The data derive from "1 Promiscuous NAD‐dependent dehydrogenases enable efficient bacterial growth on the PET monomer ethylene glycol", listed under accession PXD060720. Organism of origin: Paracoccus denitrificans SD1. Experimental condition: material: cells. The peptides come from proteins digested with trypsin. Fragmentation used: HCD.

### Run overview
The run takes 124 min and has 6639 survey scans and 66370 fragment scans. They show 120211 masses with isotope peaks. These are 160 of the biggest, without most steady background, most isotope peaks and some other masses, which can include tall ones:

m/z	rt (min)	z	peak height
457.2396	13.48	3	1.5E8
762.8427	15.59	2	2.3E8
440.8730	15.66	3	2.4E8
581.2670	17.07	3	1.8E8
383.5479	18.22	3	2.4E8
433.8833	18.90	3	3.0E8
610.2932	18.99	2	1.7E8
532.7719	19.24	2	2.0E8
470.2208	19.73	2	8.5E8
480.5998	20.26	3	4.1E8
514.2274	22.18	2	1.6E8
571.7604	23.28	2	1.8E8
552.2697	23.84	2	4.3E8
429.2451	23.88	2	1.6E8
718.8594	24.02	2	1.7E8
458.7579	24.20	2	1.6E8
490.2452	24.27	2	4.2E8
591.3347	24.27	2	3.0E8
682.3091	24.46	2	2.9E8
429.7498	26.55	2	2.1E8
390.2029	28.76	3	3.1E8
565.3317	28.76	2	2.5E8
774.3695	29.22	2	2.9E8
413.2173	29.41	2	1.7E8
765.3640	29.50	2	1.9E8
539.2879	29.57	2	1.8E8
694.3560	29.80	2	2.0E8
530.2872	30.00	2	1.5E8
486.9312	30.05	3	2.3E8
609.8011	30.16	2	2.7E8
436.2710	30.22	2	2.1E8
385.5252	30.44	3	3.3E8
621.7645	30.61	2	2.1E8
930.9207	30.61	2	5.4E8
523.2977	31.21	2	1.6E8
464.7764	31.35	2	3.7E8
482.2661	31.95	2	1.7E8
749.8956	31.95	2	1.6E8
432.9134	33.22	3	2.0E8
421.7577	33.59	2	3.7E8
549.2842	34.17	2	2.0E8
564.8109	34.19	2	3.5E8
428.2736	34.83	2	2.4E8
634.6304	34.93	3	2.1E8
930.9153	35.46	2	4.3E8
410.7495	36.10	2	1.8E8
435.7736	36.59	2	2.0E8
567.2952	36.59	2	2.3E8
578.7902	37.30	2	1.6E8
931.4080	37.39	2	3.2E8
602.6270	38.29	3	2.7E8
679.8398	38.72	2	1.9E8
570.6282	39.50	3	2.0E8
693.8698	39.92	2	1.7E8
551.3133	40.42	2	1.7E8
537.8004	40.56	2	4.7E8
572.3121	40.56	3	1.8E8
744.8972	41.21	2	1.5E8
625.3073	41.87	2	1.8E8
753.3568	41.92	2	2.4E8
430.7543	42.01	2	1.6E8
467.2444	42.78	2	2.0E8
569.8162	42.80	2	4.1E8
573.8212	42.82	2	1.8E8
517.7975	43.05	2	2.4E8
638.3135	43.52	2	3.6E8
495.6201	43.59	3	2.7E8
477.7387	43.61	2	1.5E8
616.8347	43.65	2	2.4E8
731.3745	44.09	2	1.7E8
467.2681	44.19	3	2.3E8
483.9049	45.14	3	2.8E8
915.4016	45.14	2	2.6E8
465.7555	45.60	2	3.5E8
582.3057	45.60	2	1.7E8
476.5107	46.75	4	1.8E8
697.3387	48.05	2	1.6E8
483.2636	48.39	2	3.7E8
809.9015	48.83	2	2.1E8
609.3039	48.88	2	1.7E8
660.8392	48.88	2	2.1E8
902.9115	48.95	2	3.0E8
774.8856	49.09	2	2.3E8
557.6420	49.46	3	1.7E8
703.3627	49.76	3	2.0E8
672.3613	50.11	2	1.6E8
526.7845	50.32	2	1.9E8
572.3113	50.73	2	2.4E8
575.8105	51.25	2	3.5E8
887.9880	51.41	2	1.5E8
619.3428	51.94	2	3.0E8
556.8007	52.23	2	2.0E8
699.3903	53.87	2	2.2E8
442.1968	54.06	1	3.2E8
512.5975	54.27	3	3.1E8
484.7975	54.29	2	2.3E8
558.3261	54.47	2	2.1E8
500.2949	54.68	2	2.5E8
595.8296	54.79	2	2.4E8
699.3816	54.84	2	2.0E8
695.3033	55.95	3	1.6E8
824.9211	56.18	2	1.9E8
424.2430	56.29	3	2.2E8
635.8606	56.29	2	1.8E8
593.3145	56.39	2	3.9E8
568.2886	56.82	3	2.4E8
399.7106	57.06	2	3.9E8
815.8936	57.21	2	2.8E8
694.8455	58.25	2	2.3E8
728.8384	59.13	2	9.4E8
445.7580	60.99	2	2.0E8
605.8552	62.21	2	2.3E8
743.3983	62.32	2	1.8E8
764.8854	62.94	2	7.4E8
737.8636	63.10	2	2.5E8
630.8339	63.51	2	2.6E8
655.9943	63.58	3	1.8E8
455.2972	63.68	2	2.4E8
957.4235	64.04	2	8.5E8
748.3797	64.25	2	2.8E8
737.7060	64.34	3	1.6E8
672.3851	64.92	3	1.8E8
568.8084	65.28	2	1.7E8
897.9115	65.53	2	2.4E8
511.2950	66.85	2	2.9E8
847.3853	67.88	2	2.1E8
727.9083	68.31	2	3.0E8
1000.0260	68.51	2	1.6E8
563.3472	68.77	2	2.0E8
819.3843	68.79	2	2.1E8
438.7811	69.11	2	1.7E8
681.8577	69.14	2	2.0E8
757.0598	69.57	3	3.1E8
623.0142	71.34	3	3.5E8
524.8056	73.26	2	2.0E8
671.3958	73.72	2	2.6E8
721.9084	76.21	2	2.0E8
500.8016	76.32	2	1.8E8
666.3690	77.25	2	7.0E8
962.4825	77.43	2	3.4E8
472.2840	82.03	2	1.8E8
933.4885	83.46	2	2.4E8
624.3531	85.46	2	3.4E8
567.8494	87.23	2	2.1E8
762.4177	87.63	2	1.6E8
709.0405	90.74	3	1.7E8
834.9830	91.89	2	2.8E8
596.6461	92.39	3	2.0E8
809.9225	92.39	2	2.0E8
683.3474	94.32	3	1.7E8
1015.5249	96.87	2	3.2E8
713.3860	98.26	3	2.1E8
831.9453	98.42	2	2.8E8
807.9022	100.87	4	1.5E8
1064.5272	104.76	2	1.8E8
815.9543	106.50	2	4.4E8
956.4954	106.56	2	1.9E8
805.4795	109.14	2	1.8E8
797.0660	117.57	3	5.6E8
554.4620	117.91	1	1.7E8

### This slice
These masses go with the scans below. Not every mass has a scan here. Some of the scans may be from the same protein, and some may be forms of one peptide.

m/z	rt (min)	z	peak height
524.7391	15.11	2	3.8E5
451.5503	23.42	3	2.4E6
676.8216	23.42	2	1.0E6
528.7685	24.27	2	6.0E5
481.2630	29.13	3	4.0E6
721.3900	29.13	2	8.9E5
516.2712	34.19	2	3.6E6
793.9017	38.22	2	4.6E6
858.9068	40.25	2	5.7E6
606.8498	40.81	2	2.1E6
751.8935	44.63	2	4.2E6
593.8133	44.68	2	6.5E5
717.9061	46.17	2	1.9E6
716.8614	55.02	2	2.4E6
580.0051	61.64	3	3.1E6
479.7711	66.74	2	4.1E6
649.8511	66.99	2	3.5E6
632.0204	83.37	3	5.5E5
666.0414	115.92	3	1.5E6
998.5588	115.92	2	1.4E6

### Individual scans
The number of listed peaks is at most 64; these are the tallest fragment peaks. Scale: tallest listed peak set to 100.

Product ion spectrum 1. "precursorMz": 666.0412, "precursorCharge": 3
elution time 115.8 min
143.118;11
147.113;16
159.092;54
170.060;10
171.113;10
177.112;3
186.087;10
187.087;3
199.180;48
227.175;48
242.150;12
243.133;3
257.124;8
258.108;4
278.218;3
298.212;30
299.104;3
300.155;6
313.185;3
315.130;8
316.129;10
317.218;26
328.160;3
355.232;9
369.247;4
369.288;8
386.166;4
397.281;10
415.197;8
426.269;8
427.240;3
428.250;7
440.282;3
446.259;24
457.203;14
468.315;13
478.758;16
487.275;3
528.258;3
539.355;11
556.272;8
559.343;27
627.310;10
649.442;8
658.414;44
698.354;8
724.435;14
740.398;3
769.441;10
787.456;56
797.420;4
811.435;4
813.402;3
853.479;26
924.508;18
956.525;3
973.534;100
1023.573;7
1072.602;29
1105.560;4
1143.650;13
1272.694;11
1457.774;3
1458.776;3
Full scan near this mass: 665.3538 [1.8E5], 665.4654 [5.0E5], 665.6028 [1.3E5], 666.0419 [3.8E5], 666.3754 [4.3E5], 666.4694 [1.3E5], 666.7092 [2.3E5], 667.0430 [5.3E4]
Candidate: LLAVAAGQEAVWEVLEGLK
P(correct): 0.99
Fragment matches: 143.12 is internal-AV-28, 147.11 is y1, 159.09 is immonium W, 171.11 is internal-AV, 186.09 is internal-GQ, 199.18 is a2, 227.18 is b2, 242.15 is internal-AVA, 243.13 is internal-LE, 257.12 is internal-AGQ, 258.11 is internal-QE, 298.21 is b3, 300.16 is internal-EAV, 313.19 is internal-AVAA, 315.13 is internal-GQE, 316.13 is internal-WE, 317.22 is y3, 328.16 is internal-AAGQ, 355.23 is internal-LAVA, 369.29 is a4, 386.17 is internal-AGQE, 397.28 is b4, 415.20 is internal-VWE, 428.25 is y4-18, 446.26 is y4, 468.32 is b5, 478.76 is y8-17^2, 487.28 is y8^2, 539.36 is b6, 559.34 is y5, 658.41 is y6, 724.44 is b8, 769.44 is y7-18, 787.46 is y7, 853.48 is b9, 924.51 is b10, 973.53 is y8, 1023.57 is b11, 1072.60 is y9, 1143.65 is y10, 1272.69 is y11, 1457.77 is y13, 1458.78 is y13 isotope

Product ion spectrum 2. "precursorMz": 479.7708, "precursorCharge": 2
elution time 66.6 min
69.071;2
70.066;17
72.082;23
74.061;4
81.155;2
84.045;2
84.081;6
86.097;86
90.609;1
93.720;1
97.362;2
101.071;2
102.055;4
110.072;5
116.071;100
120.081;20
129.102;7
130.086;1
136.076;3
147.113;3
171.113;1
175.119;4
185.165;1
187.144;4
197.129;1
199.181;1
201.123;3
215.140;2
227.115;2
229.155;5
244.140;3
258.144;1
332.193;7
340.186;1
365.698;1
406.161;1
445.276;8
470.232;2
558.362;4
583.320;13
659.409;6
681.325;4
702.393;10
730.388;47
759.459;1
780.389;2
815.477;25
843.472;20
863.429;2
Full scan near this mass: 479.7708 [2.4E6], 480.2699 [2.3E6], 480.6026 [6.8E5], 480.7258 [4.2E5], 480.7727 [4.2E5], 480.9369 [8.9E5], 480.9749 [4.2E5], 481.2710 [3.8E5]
Candidate: SRPELFIP
P(correct): 0.99
Fragment matches: 70.07 is immonium P, 84.05 is immonium E-18, 86.10 is immonium L/I, 102.06 is immonium E, 116.07 is y1, 120.08 is immonium F, 227.12 is b2-17, 229.16 is y2, 244.14 is b2, 340.19 is internal-PEL, 365.70 is b6^2, 470.23 is b4, 583.32 is b5, 702.39 is a6, 730.39 is b6, 815.48 is a7, 843.47 is b7
Likely also present: KFFEEVTLLGQK/3 at m/z 480.27, with 147.11 is y1, 332.19 is y3, 445.28 is y4, 558.36 is y5, 659.41 is y6, 681.33 is b5, 780.39 is b6

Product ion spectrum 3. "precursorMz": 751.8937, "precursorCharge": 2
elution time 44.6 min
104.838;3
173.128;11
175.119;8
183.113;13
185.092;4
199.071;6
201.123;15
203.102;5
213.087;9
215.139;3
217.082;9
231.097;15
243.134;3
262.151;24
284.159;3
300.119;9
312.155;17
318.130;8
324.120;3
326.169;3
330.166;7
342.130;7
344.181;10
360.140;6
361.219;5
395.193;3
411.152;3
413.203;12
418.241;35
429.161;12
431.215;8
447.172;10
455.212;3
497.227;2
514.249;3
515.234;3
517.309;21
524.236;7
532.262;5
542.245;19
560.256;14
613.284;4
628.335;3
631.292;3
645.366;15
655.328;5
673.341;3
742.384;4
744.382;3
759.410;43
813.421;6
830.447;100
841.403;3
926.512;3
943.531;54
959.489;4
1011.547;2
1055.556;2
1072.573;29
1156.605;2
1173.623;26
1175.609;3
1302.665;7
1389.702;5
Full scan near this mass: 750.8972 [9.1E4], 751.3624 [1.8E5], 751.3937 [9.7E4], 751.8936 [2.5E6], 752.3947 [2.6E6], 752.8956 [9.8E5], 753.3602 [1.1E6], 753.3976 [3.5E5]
Candidate: LSETEIANQVGVSR
P(correct): 0.99
Fragment matches: 173.13 is a2, 175.12 is y1, 183.11 is b2-18, 199.07 is internal-SE-18, 201.12 is b2, 203.10 is internal-ET-28, 213.09 is internal-ET-18, 215.14 is internal-EI-28, 217.08 is internal-SE, 231.10 is internal-ET, 243.13 is internal-EI, 262.15 is y2, 300.12 is internal-SET-18, 312.16 is b3-18, 318.13 is internal-SET, 326.17 is internal-TEI-18, 330.17 is b3, 342.13 is internal-ETE-18, 344.18 is internal-TEI, 360.14 is internal-ETE, 361.22 is y3, 413.20 is b4-18, 418.24 is y4, 431.22 is b4, 447.17 is internal-SETE, 517.31 is y5, 532.26 is a5, 542.25 is b5-18, 560.26 is b5, 628.34 is y6-17, 645.37 is y6, 655.33 is b6-18, 673.34 is b6, 742.38 is y7-17, 744.38 is b7, 759.41 is y7, 813.42 is y8-17, 830.45 is y8, 926.51 is y9-17, 943.53 is y9, 1055.56 is y10-17, 1072.57 is y10, 1156.61 is y11-17, 1173.62 is y11, 1302.67 is y12, 1389.70 is y13

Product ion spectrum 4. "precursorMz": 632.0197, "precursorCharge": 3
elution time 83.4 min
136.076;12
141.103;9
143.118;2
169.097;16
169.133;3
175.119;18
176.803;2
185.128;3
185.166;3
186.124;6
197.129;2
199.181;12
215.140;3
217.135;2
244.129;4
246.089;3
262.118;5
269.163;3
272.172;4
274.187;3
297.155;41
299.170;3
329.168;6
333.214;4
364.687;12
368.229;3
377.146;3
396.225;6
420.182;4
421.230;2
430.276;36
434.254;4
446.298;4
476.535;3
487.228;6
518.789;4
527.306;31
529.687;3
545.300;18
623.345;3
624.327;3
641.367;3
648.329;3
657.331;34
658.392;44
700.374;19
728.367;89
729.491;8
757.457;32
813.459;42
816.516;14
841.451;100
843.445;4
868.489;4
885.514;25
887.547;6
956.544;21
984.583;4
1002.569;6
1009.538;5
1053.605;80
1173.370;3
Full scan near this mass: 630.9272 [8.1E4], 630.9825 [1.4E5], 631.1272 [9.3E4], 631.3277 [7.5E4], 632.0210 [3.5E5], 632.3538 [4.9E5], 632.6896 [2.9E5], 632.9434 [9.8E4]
Candidate: RGDSALGALPAQVLDGVVR
P(correct): 0.99
Fragment matches: 141.10 is internal-PA-28, 169.10 is internal-PA, 175.12 is y1, 185.13 is internal-AL, 274.19 is y2, 297.16 is internal-PAQ, 299.17 is internal-AQV, 329.17 is b7^2, 364.69 is b8^2, 396.23 is internal-PAQV, 421.23 is b9^2, 430.28 is y4, 434.25 is y8-18^2, 487.23 is b5, 518.79 is y10-17^2, 527.31 is y10^2, 545.30 is y5, 641.37 is y6-17, 657.33 is b7, 658.39 is y6, 700.37 is a8, 728.37 is b8, 757.46 is y7, 813.46 is a9, 841.45 is b9, 868.49 is y8-17, 885.51 is y8, 956.54 is y9, 1009.54 is b11, 1053.61 is y10

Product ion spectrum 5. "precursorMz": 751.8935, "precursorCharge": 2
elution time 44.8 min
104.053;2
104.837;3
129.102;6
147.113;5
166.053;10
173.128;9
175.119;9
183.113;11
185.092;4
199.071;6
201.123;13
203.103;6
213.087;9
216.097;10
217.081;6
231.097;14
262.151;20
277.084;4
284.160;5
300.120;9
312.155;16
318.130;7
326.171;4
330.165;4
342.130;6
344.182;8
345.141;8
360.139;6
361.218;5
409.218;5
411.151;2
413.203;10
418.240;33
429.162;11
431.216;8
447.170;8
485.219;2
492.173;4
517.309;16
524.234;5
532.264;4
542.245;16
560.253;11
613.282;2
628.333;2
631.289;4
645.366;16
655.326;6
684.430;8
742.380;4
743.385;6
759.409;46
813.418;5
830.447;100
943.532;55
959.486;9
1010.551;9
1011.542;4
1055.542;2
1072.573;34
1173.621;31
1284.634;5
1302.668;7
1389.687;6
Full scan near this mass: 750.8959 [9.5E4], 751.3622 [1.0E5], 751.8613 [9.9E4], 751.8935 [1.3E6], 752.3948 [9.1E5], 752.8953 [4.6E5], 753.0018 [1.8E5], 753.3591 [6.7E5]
Same precursor as scan 3 and at about the same time. Recurring here: that scan's y6, y7, y8, y9, y10, y11, y12 and y13.
Candidate: LSETEIANQVGVSR
P(correct): 0.99
Fragment matches: 173.13 is a2, 175.12 is y1, 183.11 is b2-18, 199.07 is internal-SE-18, 201.12 is b2, 203.10 is internal-ET-28, 213.09 is internal-ET-18, 217.08 is internal-SE, 231.10 is internal-ET, 262.15 is y2, 300.12 is internal-SET-18, 312.16 is b3-18, 318.13 is internal-SET, 326.17 is internal-TEI-18, 330.17 is b3, 342.13 is internal-ETE-18, 344.18 is internal-TEI, 360.14 is internal-ETE, 361.22 is y3, 413.20 is b4-18, 418.24 is y4, 431.22 is b4, 447.17 is internal-SETE, 517.31 is y5, 532.26 is a5, 542.25 is b5-18, 560.25 is b5, 645.37 is y6, 655.33 is b6-18, 742.38 is y7-17, 743.39 is precursor-17^2, 759.41 is y7, 813.42 is y8-17, 830.45 is y8, 943.53 is y9, 1055.54 is y10-17, 1072.57 is y10, 1173.62 is y11, 1302.67 is y12, 1389.69 is y13

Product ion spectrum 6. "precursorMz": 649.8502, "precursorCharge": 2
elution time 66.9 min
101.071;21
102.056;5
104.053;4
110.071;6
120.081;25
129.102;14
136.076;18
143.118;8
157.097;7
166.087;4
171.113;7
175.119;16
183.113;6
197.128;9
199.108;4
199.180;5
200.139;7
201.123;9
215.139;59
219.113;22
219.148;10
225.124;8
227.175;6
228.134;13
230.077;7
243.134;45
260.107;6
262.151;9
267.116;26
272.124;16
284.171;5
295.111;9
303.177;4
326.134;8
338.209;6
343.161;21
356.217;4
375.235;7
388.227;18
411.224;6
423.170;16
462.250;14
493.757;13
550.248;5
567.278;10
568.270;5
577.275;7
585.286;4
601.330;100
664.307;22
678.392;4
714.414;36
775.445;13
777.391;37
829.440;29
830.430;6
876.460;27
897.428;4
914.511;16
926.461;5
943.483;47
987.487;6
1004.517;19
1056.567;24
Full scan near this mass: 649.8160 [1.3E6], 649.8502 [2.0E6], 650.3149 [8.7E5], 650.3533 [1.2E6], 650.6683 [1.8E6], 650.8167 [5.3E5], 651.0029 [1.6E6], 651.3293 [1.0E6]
Candidate: ELLNDLPEISR
P(correct): 0.99
Fragment matches: 102.06 is a1, 175.12 is y1, 183.11 is internal-IS-18, 199.18 is internal-LL-28, 200.14 is internal-LN-28, 201.12 is internal-IS, 215.14 is a2, 225.12 is b2-18, 227.18 is internal-LL, 228.13 is internal-LN, 230.08 is internal-ND, 243.13 is b2, 262.15 is y2, 338.21 is b3-18, 343.16 is internal-LND, 356.22 is b3, 375.24 is y3, 567.28 is b5-18, 585.29 is b5, 601.33 is y5, 714.41 is y6, 829.44 is y7, 926.46 is y8-17, 943.48 is y8, 1056.57 is y9

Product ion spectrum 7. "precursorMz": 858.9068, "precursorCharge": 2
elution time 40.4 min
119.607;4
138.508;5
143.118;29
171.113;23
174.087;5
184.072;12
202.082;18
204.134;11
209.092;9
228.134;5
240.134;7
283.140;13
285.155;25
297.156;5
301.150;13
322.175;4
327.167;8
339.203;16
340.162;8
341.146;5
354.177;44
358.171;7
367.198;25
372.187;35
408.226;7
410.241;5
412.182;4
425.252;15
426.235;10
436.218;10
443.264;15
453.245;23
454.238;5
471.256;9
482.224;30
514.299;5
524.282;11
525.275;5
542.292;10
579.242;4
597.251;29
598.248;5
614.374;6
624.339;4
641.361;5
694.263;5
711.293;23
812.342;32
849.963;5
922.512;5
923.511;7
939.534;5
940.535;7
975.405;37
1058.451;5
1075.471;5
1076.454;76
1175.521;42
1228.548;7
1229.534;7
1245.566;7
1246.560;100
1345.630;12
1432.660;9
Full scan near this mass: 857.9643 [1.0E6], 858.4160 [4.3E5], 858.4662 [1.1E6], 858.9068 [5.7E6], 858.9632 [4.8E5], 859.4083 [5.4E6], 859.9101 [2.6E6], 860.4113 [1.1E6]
Candidate: no confident match
Several fragments fit a peptide of similar m/z: GINSVAVTYTNNDYGK/2 at m/z 858.41, with 171.11 is b2, 204.13 is y2, 285.16 is b3, 367.20 is y3, 372.19 is b4, 471.26 is b5, 482.22 is y4, 542.29 is b6, 641.36 is b7, 1075.47 is y9, 1245.57 is y11

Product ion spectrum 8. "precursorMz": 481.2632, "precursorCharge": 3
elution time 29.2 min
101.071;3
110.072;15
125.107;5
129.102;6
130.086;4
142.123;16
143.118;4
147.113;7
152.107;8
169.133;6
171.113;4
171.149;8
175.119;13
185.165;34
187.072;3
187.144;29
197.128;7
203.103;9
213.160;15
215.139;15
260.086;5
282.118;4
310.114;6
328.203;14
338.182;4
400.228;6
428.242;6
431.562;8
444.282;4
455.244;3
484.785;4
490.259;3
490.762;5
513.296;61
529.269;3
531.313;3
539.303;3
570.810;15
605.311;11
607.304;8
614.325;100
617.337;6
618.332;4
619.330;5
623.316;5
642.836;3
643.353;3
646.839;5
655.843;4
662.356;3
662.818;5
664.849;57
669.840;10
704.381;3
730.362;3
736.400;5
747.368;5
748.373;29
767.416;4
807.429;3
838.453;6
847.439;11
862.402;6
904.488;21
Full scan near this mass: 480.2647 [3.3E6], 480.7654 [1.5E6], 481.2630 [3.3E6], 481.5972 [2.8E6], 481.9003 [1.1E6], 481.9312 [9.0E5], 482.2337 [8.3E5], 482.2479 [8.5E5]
Candidate: LTSDGLAEVRPQR
P(correct): 0.99
Fragment matches: 101.07 is immonium Q, 143.12 is internal-GL-28, 171.11 is internal-GL, 175.12 is y1, 187.14 is a2, 197.13 is b2-18, 215.14 is b2, 260.09 is internal-SDG, 328.20 is y5^2, 400.23 is y3, 428.24 is y7^2, 484.79 is y8^2, 513.30 is y9^2, 539.30 is y4-17, 570.81 is y10^2, 614.33 is y11^2, 655.84 is y12-18^2, 664.85 is y12^2, 767.42 is y6-17, 838.45 is y7-17

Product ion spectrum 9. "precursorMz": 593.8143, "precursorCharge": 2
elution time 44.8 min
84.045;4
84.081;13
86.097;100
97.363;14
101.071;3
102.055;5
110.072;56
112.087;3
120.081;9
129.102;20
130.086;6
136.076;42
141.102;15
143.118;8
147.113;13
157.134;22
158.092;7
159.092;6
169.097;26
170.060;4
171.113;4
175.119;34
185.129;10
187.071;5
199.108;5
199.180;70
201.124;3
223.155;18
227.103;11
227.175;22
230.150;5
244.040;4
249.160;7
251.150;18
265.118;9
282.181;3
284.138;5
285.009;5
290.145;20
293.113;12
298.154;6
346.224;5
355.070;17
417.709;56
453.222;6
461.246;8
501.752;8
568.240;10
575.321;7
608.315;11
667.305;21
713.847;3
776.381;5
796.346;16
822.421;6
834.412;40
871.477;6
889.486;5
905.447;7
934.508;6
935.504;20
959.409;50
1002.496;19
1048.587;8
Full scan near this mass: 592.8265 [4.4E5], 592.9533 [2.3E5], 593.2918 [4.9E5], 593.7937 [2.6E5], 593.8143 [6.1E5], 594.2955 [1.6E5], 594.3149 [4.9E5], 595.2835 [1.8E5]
Candidate: ALPAPEFAASGR
P(correct): 0.99
Fragment matches: 84.05 is immonium E-18, 86.10 is immonium L/I, 102.06 is immonium E, 112.09 is immonium R-17, 120.08 is immonium F, 157.13 is a2, 158.09 is y1-17, 175.12 is y1, 185.13 is b2, 282.18 is b3, 417.71 is y8^2, 453.22 is y9^2, 461.25 is y5, 501.75 is y10^2, 608.32 is y6, 834.41 is y8, 905.45 is y9, 1002.50 is y10

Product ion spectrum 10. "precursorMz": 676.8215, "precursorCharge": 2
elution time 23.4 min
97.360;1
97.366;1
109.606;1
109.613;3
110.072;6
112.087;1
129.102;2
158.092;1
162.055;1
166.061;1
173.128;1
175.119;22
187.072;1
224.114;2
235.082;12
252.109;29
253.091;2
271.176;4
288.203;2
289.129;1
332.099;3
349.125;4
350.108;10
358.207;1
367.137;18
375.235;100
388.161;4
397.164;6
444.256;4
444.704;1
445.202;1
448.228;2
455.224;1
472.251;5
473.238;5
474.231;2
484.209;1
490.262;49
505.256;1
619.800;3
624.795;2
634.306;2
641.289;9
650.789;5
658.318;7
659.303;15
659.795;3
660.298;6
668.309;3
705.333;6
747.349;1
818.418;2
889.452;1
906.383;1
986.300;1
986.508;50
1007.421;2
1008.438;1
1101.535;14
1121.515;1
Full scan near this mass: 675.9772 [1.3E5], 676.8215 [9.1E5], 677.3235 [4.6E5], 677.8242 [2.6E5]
Candidate: NHDPALAEQAMR
P(correct): 0.99
Fragment matches: 110.07 is immonium H, 112.09 is immonium R-17, 158.09 is y1-17, 175.12 is y1, 224.11 is a2, 235.08 is b2-17, 252.11 is b2, 253.09 is internal-HD, 289.13 is y2-17, 349.13 is b3-18, 350.11 is b3-17, 367.14 is b3, 505.26 is y4, 619.80 is y11^2, 668.31 is precursor-17^2, 705.33 is y6, 818.42 is y7, 889.45 is y8, 986.51 is y9, 1101.54 is y10

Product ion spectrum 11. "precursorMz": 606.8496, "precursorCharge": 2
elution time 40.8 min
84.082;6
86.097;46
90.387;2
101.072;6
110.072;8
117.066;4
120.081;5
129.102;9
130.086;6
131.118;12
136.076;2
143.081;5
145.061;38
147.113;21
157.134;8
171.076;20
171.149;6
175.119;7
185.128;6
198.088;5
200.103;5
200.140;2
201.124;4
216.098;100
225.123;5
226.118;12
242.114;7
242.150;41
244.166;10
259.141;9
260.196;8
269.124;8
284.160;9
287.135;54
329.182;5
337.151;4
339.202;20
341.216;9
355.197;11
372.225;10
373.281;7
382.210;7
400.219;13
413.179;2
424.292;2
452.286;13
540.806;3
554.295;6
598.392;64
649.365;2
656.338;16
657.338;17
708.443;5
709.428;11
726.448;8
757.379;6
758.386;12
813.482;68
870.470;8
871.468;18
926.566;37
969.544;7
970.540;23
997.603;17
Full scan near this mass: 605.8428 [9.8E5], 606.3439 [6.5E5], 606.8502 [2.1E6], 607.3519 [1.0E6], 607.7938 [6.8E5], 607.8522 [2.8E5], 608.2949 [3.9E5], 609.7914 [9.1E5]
Candidate: SGAALSQPQLIK
P(correct): 0.99
Fragment matches: 84.08 is immonium K-17, 86.10 is immonium L/I, 101.07 is immonium Q, 117.07 is a2, 129.10 is y1-18, 130.09 is y1-17, 143.08 is internal-AA, 145.06 is b2, 147.11 is y1, 157.13 is internal-AL-28, 185.13 is internal-AL, 198.09 is b3-18, 200.10 is internal-GAA, 201.12 is internal-LS, 216.10 is b3, 226.12 is internal-QP, 259.14 is a4, 260.20 is y2, 269.12 is b4-18, 287.14 is b4, 329.18 is internal-LSQ, 339.20 is internal-PQL, 372.23 is a5, 373.28 is y3, 382.21 is b5-18, 400.22 is b5, 452.29 is internal-PQLI, 598.39 is y5, 709.43 is y6-17, 726.45 is y6, 813.48 is y7, 926.57 is y8, 997.60 is y9
Likely also present: LQVLTPEGTPR/2 at m/z 605.84, with 175.12 is y1, 242.15 is b2, 341.22 is b3, 656.34 is y6, 757.38 is y7, 870.47 is y8

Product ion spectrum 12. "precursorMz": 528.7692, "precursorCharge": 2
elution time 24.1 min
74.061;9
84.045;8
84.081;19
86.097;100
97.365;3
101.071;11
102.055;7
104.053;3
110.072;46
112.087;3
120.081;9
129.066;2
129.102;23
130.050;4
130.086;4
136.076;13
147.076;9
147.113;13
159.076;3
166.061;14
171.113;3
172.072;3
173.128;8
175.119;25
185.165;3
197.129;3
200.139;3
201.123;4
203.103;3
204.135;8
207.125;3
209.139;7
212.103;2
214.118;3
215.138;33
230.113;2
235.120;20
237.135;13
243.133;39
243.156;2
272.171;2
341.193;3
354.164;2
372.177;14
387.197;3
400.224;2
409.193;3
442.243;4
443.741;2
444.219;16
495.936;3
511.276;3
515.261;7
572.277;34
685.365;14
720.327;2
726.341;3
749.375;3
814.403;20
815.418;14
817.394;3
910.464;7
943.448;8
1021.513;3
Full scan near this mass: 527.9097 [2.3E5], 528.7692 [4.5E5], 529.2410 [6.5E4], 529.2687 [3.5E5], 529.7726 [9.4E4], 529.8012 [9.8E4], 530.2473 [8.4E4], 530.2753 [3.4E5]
Candidate: LEELGAGPDR
P(correct): 0.99
Fragment matches: 84.05 is immonium E-18, 86.10 is immonium L/I, 101.07 is internal-GA-28, 102.06 is immonium E, 112.09 is immonium R-17, 129.07 is internal-GA, 171.11 is internal-LG, 175.12 is y1, 215.14 is a2, 243.13 is b2, 354.16 is b3-18, 372.18 is b3, 387.20 is y3, 444.22 is y4, 515.26 is y5, 572.28 is y6, 685.37 is y7, 749.38 is b8-18, 814.40 is y8, 943.45 is y9

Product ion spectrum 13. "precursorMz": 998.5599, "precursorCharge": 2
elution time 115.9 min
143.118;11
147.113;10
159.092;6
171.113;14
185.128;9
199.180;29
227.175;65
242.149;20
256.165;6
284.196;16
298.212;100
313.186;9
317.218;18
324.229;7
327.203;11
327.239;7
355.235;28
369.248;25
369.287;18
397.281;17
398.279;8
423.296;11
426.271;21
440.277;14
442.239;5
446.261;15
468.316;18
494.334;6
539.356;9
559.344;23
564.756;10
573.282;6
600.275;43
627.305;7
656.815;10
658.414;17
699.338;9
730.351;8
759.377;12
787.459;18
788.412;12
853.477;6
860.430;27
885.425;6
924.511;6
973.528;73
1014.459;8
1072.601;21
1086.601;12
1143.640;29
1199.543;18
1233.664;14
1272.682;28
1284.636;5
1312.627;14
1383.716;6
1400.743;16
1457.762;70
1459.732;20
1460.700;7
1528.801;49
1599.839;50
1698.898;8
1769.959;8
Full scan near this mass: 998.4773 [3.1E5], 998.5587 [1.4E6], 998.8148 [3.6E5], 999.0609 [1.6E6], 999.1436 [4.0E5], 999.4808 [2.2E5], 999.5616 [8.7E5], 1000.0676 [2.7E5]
Same neutral mass as scan 1, at another charge and at about the same time. Shared peaks include scan 1's y5, y6, y7, y8, y9, y10, y11 and y13.
Candidate: LLAVAAGQEAVWEVLEGLK
P(correct): 0.99
Fragment matches: 143.12 is internal-AV-28, 147.11 is y1, 159.09 is immonium W, 171.11 is internal-AV, 185.13 is internal-LA, 199.18 is a2, 227.18 is b2, 242.15 is internal-AVA, 284.20 is internal-LAV, 298.21 is b3, 313.19 is internal-AVAA, 317.22 is y3, 355.24 is internal-LAVA, 369.29 is a4, 397.28 is b4, 446.26 is y4, 468.32 is b5, 539.36 is b6, 559.34 is y5, 658.41 is y6, 787.46 is y7, 853.48 is b9, 924.51 is b10, 973.53 is y8, 1072.60 is y9, 1143.64 is y10, 1272.68 is y11, 1383.72 is y12-17, 1400.74 is y12, 1457.76 is y13, 1528.80 is y14, 1599.84 is y15, 1698.90 is y16

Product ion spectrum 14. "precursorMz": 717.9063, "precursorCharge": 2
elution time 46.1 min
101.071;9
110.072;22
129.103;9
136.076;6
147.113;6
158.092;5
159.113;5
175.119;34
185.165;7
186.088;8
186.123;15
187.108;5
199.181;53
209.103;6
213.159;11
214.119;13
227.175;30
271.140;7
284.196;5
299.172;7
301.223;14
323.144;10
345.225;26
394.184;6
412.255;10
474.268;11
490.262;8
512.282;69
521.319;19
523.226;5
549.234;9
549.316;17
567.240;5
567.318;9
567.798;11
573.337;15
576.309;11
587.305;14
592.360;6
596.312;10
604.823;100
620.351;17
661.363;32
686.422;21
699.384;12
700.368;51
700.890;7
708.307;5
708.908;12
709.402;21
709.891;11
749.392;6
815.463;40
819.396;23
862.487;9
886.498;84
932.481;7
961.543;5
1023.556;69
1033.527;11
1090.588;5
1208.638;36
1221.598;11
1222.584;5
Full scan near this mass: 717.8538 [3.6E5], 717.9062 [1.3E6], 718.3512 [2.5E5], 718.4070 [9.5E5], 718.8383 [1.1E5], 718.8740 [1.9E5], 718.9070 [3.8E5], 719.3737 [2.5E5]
Candidate: LIGQHAEIVEGLR
P(correct): 0.99
Fragment matches: 101.07 is immonium Q, 110.07 is immonium H, 158.09 is y1-17, 175.12 is y1, 185.17 is internal-IV-28, 186.09 is internal-GQ, 199.18 is a2, 209.10 is internal-HA, 213.16 is internal-IV, 227.18 is b2, 284.20 is b3, 299.17 is internal-IGQ, 323.14 is internal-GQH, 345.23 is y3, 394.18 is internal-GQHA, 412.26 is b4, 474.27 is y4, 512.28 is y9^2, 521.32 is a5, 549.32 is b5, 567.80 is y10-17^2, 573.34 is y5, 576.31 is y10^2, 592.36 is a6, 596.31 is y11-17^2, 604.82 is y11^2, 620.35 is b6, 661.36 is y12^2, 686.42 is y6, 708.91 is precursor-18^2, 749.39 is b7, 815.46 is y7, 862.49 is b8, 886.50 is y8, 961.54 is b9, 1023.56 is y9, 1090.59 is b10, 1208.64 is y11

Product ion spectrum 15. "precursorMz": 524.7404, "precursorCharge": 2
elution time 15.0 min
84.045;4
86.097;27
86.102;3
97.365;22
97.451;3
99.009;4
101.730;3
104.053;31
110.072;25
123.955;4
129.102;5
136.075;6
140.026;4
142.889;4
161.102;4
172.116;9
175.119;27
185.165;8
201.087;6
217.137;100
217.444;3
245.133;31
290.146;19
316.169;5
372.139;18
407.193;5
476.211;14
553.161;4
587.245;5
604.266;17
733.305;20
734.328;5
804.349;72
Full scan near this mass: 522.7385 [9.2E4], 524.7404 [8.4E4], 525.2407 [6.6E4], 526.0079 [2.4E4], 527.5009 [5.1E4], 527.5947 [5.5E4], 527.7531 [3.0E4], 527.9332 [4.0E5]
Candidate: MLAEQADDR
P(correct): 0.99
Fragment matches: 84.05 is immonium E-18, 86.10 is immonium L/I, 104.05 is immonium M, 175.12 is y1, 201.09 is internal-AE, 217.14 is a2, 245.13 is b2, 290.15 is y2, 316.17 is b3, 476.21 is y4, 587.25 is y5-17, 604.27 is y5, 733.31 is y6, 804.35 is y7

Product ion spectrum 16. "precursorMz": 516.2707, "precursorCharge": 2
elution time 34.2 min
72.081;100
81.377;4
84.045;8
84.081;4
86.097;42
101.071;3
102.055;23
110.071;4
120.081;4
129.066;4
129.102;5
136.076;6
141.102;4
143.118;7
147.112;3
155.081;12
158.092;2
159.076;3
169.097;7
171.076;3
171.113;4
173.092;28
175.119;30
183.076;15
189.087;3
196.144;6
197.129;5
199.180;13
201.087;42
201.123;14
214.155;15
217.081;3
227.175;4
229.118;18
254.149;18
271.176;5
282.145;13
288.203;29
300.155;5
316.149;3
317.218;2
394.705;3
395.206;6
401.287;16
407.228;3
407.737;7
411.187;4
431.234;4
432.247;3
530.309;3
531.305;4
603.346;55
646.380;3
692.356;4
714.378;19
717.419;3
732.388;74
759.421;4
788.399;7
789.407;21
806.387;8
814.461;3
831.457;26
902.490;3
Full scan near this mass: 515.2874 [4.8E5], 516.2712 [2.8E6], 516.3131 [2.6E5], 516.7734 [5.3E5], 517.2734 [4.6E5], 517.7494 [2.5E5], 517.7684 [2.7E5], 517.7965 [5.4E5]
Candidate: EAVESDLIR
P(correct): 0.99
Fragment matches: 72.08 is immonium V, 84.05 is immonium E-18, 86.10 is immonium L/I, 102.06 is a1, 143.12 is internal-AV-28, 158.09 is y1-17, 171.11 is internal-AV, 173.09 is a2, 175.12 is y1, 183.08 is b2-18, 189.09 is internal-ES-28, 199.18 is internal-LI-28, 201.09 is b2, 201.12 is internal-VE-28, 217.08 is internal-ES, 227.18 is internal-LI, 229.12 is internal-VE, 271.18 is y2-17, 282.15 is b3-18, 288.20 is y2, 300.16 is b3, 316.15 is internal-VES, 401.29 is y3, 407.23 is y7-18^2, 411.19 is b4-18, 603.35 is y5, 714.38 is y6-18, 732.39 is y6, 831.46 is y7, 902.49 is y8

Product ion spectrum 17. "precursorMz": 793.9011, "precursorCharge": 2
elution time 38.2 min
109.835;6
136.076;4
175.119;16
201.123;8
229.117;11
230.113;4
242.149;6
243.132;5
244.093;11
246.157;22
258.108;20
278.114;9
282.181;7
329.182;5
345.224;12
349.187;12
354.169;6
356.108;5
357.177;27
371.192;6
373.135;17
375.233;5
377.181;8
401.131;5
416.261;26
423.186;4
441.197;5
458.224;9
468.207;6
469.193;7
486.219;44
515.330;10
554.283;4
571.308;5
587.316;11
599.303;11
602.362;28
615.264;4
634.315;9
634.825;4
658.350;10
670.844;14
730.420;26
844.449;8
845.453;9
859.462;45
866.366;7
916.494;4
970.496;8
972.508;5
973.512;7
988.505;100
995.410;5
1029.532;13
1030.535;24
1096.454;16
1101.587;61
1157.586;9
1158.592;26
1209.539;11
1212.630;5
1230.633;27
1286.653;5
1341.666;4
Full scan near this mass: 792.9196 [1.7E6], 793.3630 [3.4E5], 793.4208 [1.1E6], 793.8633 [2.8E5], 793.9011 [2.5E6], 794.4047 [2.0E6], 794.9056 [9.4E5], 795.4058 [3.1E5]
Candidate: LDQEIEEQSVAVAR
P(correct): 0.99
Fragment matches: 175.12 is y1, 201.12 is a2, 229.12 is b2, 230.11 is internal-QE-28, 242.15 is internal-AVA, 243.13 is internal-EI, 244.09 is internal-DQ, 246.16 is y2, 258.11 is internal-QE, 329.18 is a3, 345.22 is y3, 357.18 is b3, 371.19 is internal-QEI, 373.14 is internal-DQE, 416.26 is y4, 458.22 is a4, 468.21 is b4-18, 469.19 is b4-17, 486.22 is b4, 515.33 is y5, 571.31 is a5, 599.30 is b5, 602.36 is y6, 670.84 is y12-18^2, 730.42 is y7, 859.46 is y8, 970.50 is y9-18, 988.51 is y9, 1101.59 is y10, 1212.63 is y11-18, 1230.63 is y11
Likely also present: VSLQGAGGASVAPDTVR/2 at m/z 792.92, with 375.23 is y3, 587.32 is y5, 658.35 is y6, 844.45 is y8, 972.51 is y10, 1029.53 is y11, 1157.59 is y13

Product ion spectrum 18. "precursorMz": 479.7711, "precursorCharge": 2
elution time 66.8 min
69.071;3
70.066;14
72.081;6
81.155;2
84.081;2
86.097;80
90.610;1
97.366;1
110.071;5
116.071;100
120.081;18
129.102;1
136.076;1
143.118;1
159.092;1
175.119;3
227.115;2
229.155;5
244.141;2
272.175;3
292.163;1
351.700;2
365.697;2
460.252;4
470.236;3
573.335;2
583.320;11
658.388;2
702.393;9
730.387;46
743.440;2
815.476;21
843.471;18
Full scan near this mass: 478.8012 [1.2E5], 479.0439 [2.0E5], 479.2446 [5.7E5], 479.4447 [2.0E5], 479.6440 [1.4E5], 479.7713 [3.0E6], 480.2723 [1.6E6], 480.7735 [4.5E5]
The same precursor as scan 2 and at about the same time. Shared peaks include scan 2's b2, b4, b5, b6, b6^2, b7, y1 and y2.
Candidate: SRPELFIP
P(correct): 0.99
Fragment matches: 70.07 is immonium P, 86.10 is immonium L/I, 116.07 is y1, 120.08 is immonium F, 227.12 is b2-17, 229.16 is y2, 244.14 is b2, 292.16 is b5^2, 365.70 is b6^2, 470.24 is b4, 583.32 is b5, 702.39 is a6, 730.39 is b6, 815.48 is a7, 843.47 is b7

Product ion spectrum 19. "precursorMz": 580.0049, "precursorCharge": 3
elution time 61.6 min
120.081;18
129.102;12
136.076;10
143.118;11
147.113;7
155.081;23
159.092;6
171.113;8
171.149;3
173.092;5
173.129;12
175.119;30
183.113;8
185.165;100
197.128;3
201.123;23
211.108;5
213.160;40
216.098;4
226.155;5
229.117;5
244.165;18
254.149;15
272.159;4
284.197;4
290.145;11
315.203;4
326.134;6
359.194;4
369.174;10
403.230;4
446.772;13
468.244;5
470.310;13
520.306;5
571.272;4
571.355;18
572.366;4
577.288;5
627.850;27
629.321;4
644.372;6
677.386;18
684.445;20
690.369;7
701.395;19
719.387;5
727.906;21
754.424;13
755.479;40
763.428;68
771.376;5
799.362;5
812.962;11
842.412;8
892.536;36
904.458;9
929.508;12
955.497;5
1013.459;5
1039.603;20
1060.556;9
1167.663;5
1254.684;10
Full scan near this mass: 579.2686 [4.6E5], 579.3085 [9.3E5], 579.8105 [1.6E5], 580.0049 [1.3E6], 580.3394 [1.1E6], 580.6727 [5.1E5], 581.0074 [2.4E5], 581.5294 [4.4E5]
Candidate: IVATVSQFHAITPVVR
P(correct): 0.99
Fragment matches: 120.08 is immonium F, 143.12 is internal-VA-28, 155.08 is internal-AT-18, 171.11 is internal-VA, 173.09 is internal-AT, 173.13 is internal-TV-28, 175.12 is y1, 183.11 is internal-TV-18, 185.17 is a2, 197.13 is internal-PV, 201.12 is internal-TV, 213.16 is b2, 216.10 is internal-SQ, 254.15 is internal-VAT-18, 272.16 is internal-VAT, 284.20 is b3, 359.19 is internal-ATVS, 446.77 is y8^2, 470.31 is y4, 520.31 is y9^2, 627.85 is y11^2, 677.39 is y12^2, 684.45 is y6, 727.91 is y13^2, 754.42 is y14-18^2, 755.48 is y7, 763.43 is y14^2, 812.96 is y15^2, 892.54 is y8, 1039.60 is y9, 1254.68 is y11

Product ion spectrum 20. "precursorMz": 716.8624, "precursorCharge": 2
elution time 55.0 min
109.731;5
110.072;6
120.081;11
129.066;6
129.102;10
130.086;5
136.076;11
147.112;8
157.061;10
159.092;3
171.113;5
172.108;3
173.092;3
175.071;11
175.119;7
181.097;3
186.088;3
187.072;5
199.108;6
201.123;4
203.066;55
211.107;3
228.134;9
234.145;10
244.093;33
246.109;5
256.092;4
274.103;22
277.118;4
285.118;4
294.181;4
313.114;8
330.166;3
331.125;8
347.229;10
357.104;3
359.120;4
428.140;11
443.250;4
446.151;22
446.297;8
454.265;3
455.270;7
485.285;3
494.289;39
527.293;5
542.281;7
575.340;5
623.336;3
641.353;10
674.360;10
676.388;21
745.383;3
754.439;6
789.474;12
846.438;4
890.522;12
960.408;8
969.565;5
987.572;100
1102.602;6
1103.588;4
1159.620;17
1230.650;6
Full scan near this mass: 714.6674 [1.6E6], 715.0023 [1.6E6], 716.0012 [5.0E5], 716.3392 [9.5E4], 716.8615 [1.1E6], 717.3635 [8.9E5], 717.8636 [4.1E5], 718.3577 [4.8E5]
Candidate: SDAGDPTITEVLSK
P(correct): 0.99
Fragment matches: 129.07 is internal-AG, 129.10 is y1-18, 130.09 is y1-17, 147.11 is y1, 171.11 is internal-PT-28, 175.07 is a2, 181.10 is internal-PT-18, 187.07 is internal-DA, 199.11 is internal-PT, 201.12 is internal-LS, 203.07 is b2, 234.15 is y2, 244.09 is internal-DAG, 246.11 is a3, 256.09 is b3-18, 274.10 is b3, 313.11 is b4-18, 330.17 is internal-TEV, 331.13 is b4, 347.23 is y3, 359.12 is internal-DAGD, 428.14 is b5-18, 443.25 is internal-ITEV, 446.15 is b5, 446.30 is y4, 485.29 is y9-18^2, 494.29 is y9^2, 542.28 is internal-PTITE, 575.34 is y5, 641.35 is internal-PTITEV, 676.39 is y6, 789.47 is y7, 890.52 is y8, 969.57 is y9-18, 987.57 is y9, 1102.60 is y10, 1159.62 is y11, 1230.65 is y12

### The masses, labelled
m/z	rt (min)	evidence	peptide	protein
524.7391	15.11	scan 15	MLAEQADDR	Transcriptional regulator, GntR family (A1BC83)
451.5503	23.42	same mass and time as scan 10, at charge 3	NHDPALAEQAMR	Transcriptional regulator, GntR family (A1BC83)
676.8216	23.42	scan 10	NHDPALAEQAMR	Transcriptional regulator, GntR family (A1BC83)
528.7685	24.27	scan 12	LEELGAGPDR	Amino acid adenylation domain (A1B557)
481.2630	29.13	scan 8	LTSDGLAEVRPQR	Transcriptional regulator, GntR family (A1BC83)
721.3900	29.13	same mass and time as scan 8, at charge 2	LTSDGLAEVRPQR	Transcriptional regulator, GntR family (A1BC83)
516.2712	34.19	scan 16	EAVESDLIR	Transcriptional regulator, GntR family (A1BC83)
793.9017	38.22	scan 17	LDQEIEEQSVAVAR	Transcriptional regulator, GntR family (A1BC83)
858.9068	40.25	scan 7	unlabelled	-
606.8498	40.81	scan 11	SGAALSQPQLIK	Lipoprotein (A1B3I8)
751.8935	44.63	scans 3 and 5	LSETEIANQVGVSR	Transcriptional regulator, GntR family (A1BC83)
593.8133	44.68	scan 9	ALPAPEFAASGR	Amino acid adenylation domain (A1B557)
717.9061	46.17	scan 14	LIGQHAEIVEGLR	Transcriptional regulator, GntR family (A1BC83)
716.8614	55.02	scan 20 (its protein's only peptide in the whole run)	SDAGDPTITEVLSK	SRPBCC family protein (A1AXZ7) (rests on one peptide)
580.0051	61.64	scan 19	IVATVSQFHAITPVVR	Lipoprotein (A1B3I8)
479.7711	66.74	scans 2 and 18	SRPELFIP	Transcriptional regulator, GntR family (A1BC83)
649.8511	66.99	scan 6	ELLNDLPEISR	Transcriptional regulator, GntR family (A1BC83)
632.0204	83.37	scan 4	RGDSALGALPAQVLDGVVR	Amino acid adenylation domain (A1B557)
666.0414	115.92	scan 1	LLAVAAGQEAVWEVLEGLK	Transcriptional regulator, GntR family (A1BC83)
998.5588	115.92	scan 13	LLAVAAGQEAVWEVLEGLK	Transcriptional regulator, GntR family (A1BC83)

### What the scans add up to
- Scans 1, 2, 3, 5, 6, 8, 10, 13, 14, 15, 16, 17 and 18: 10 peptides of Transcriptional regulator, GntR family (Pden_5067, A1BC83). These scans cover residues 36-49, 59-71, 91-108, 113-126, 142-160, 179-203 and 208-226 of its 226 residues.
- Scans 4, 9 and 12: 3 peptides of Amino acid adenylation domain (Pden_2564, A1B557). These scans cover residues 516-525, 952-963 and 1207-1225 of its 1304 residues.
- Scans 11 and 19: 2 peptides of Lipoprotein (Pden_1990, A1B3I8). These scans cover residues 101-116 and 138-149 of its 201 residues.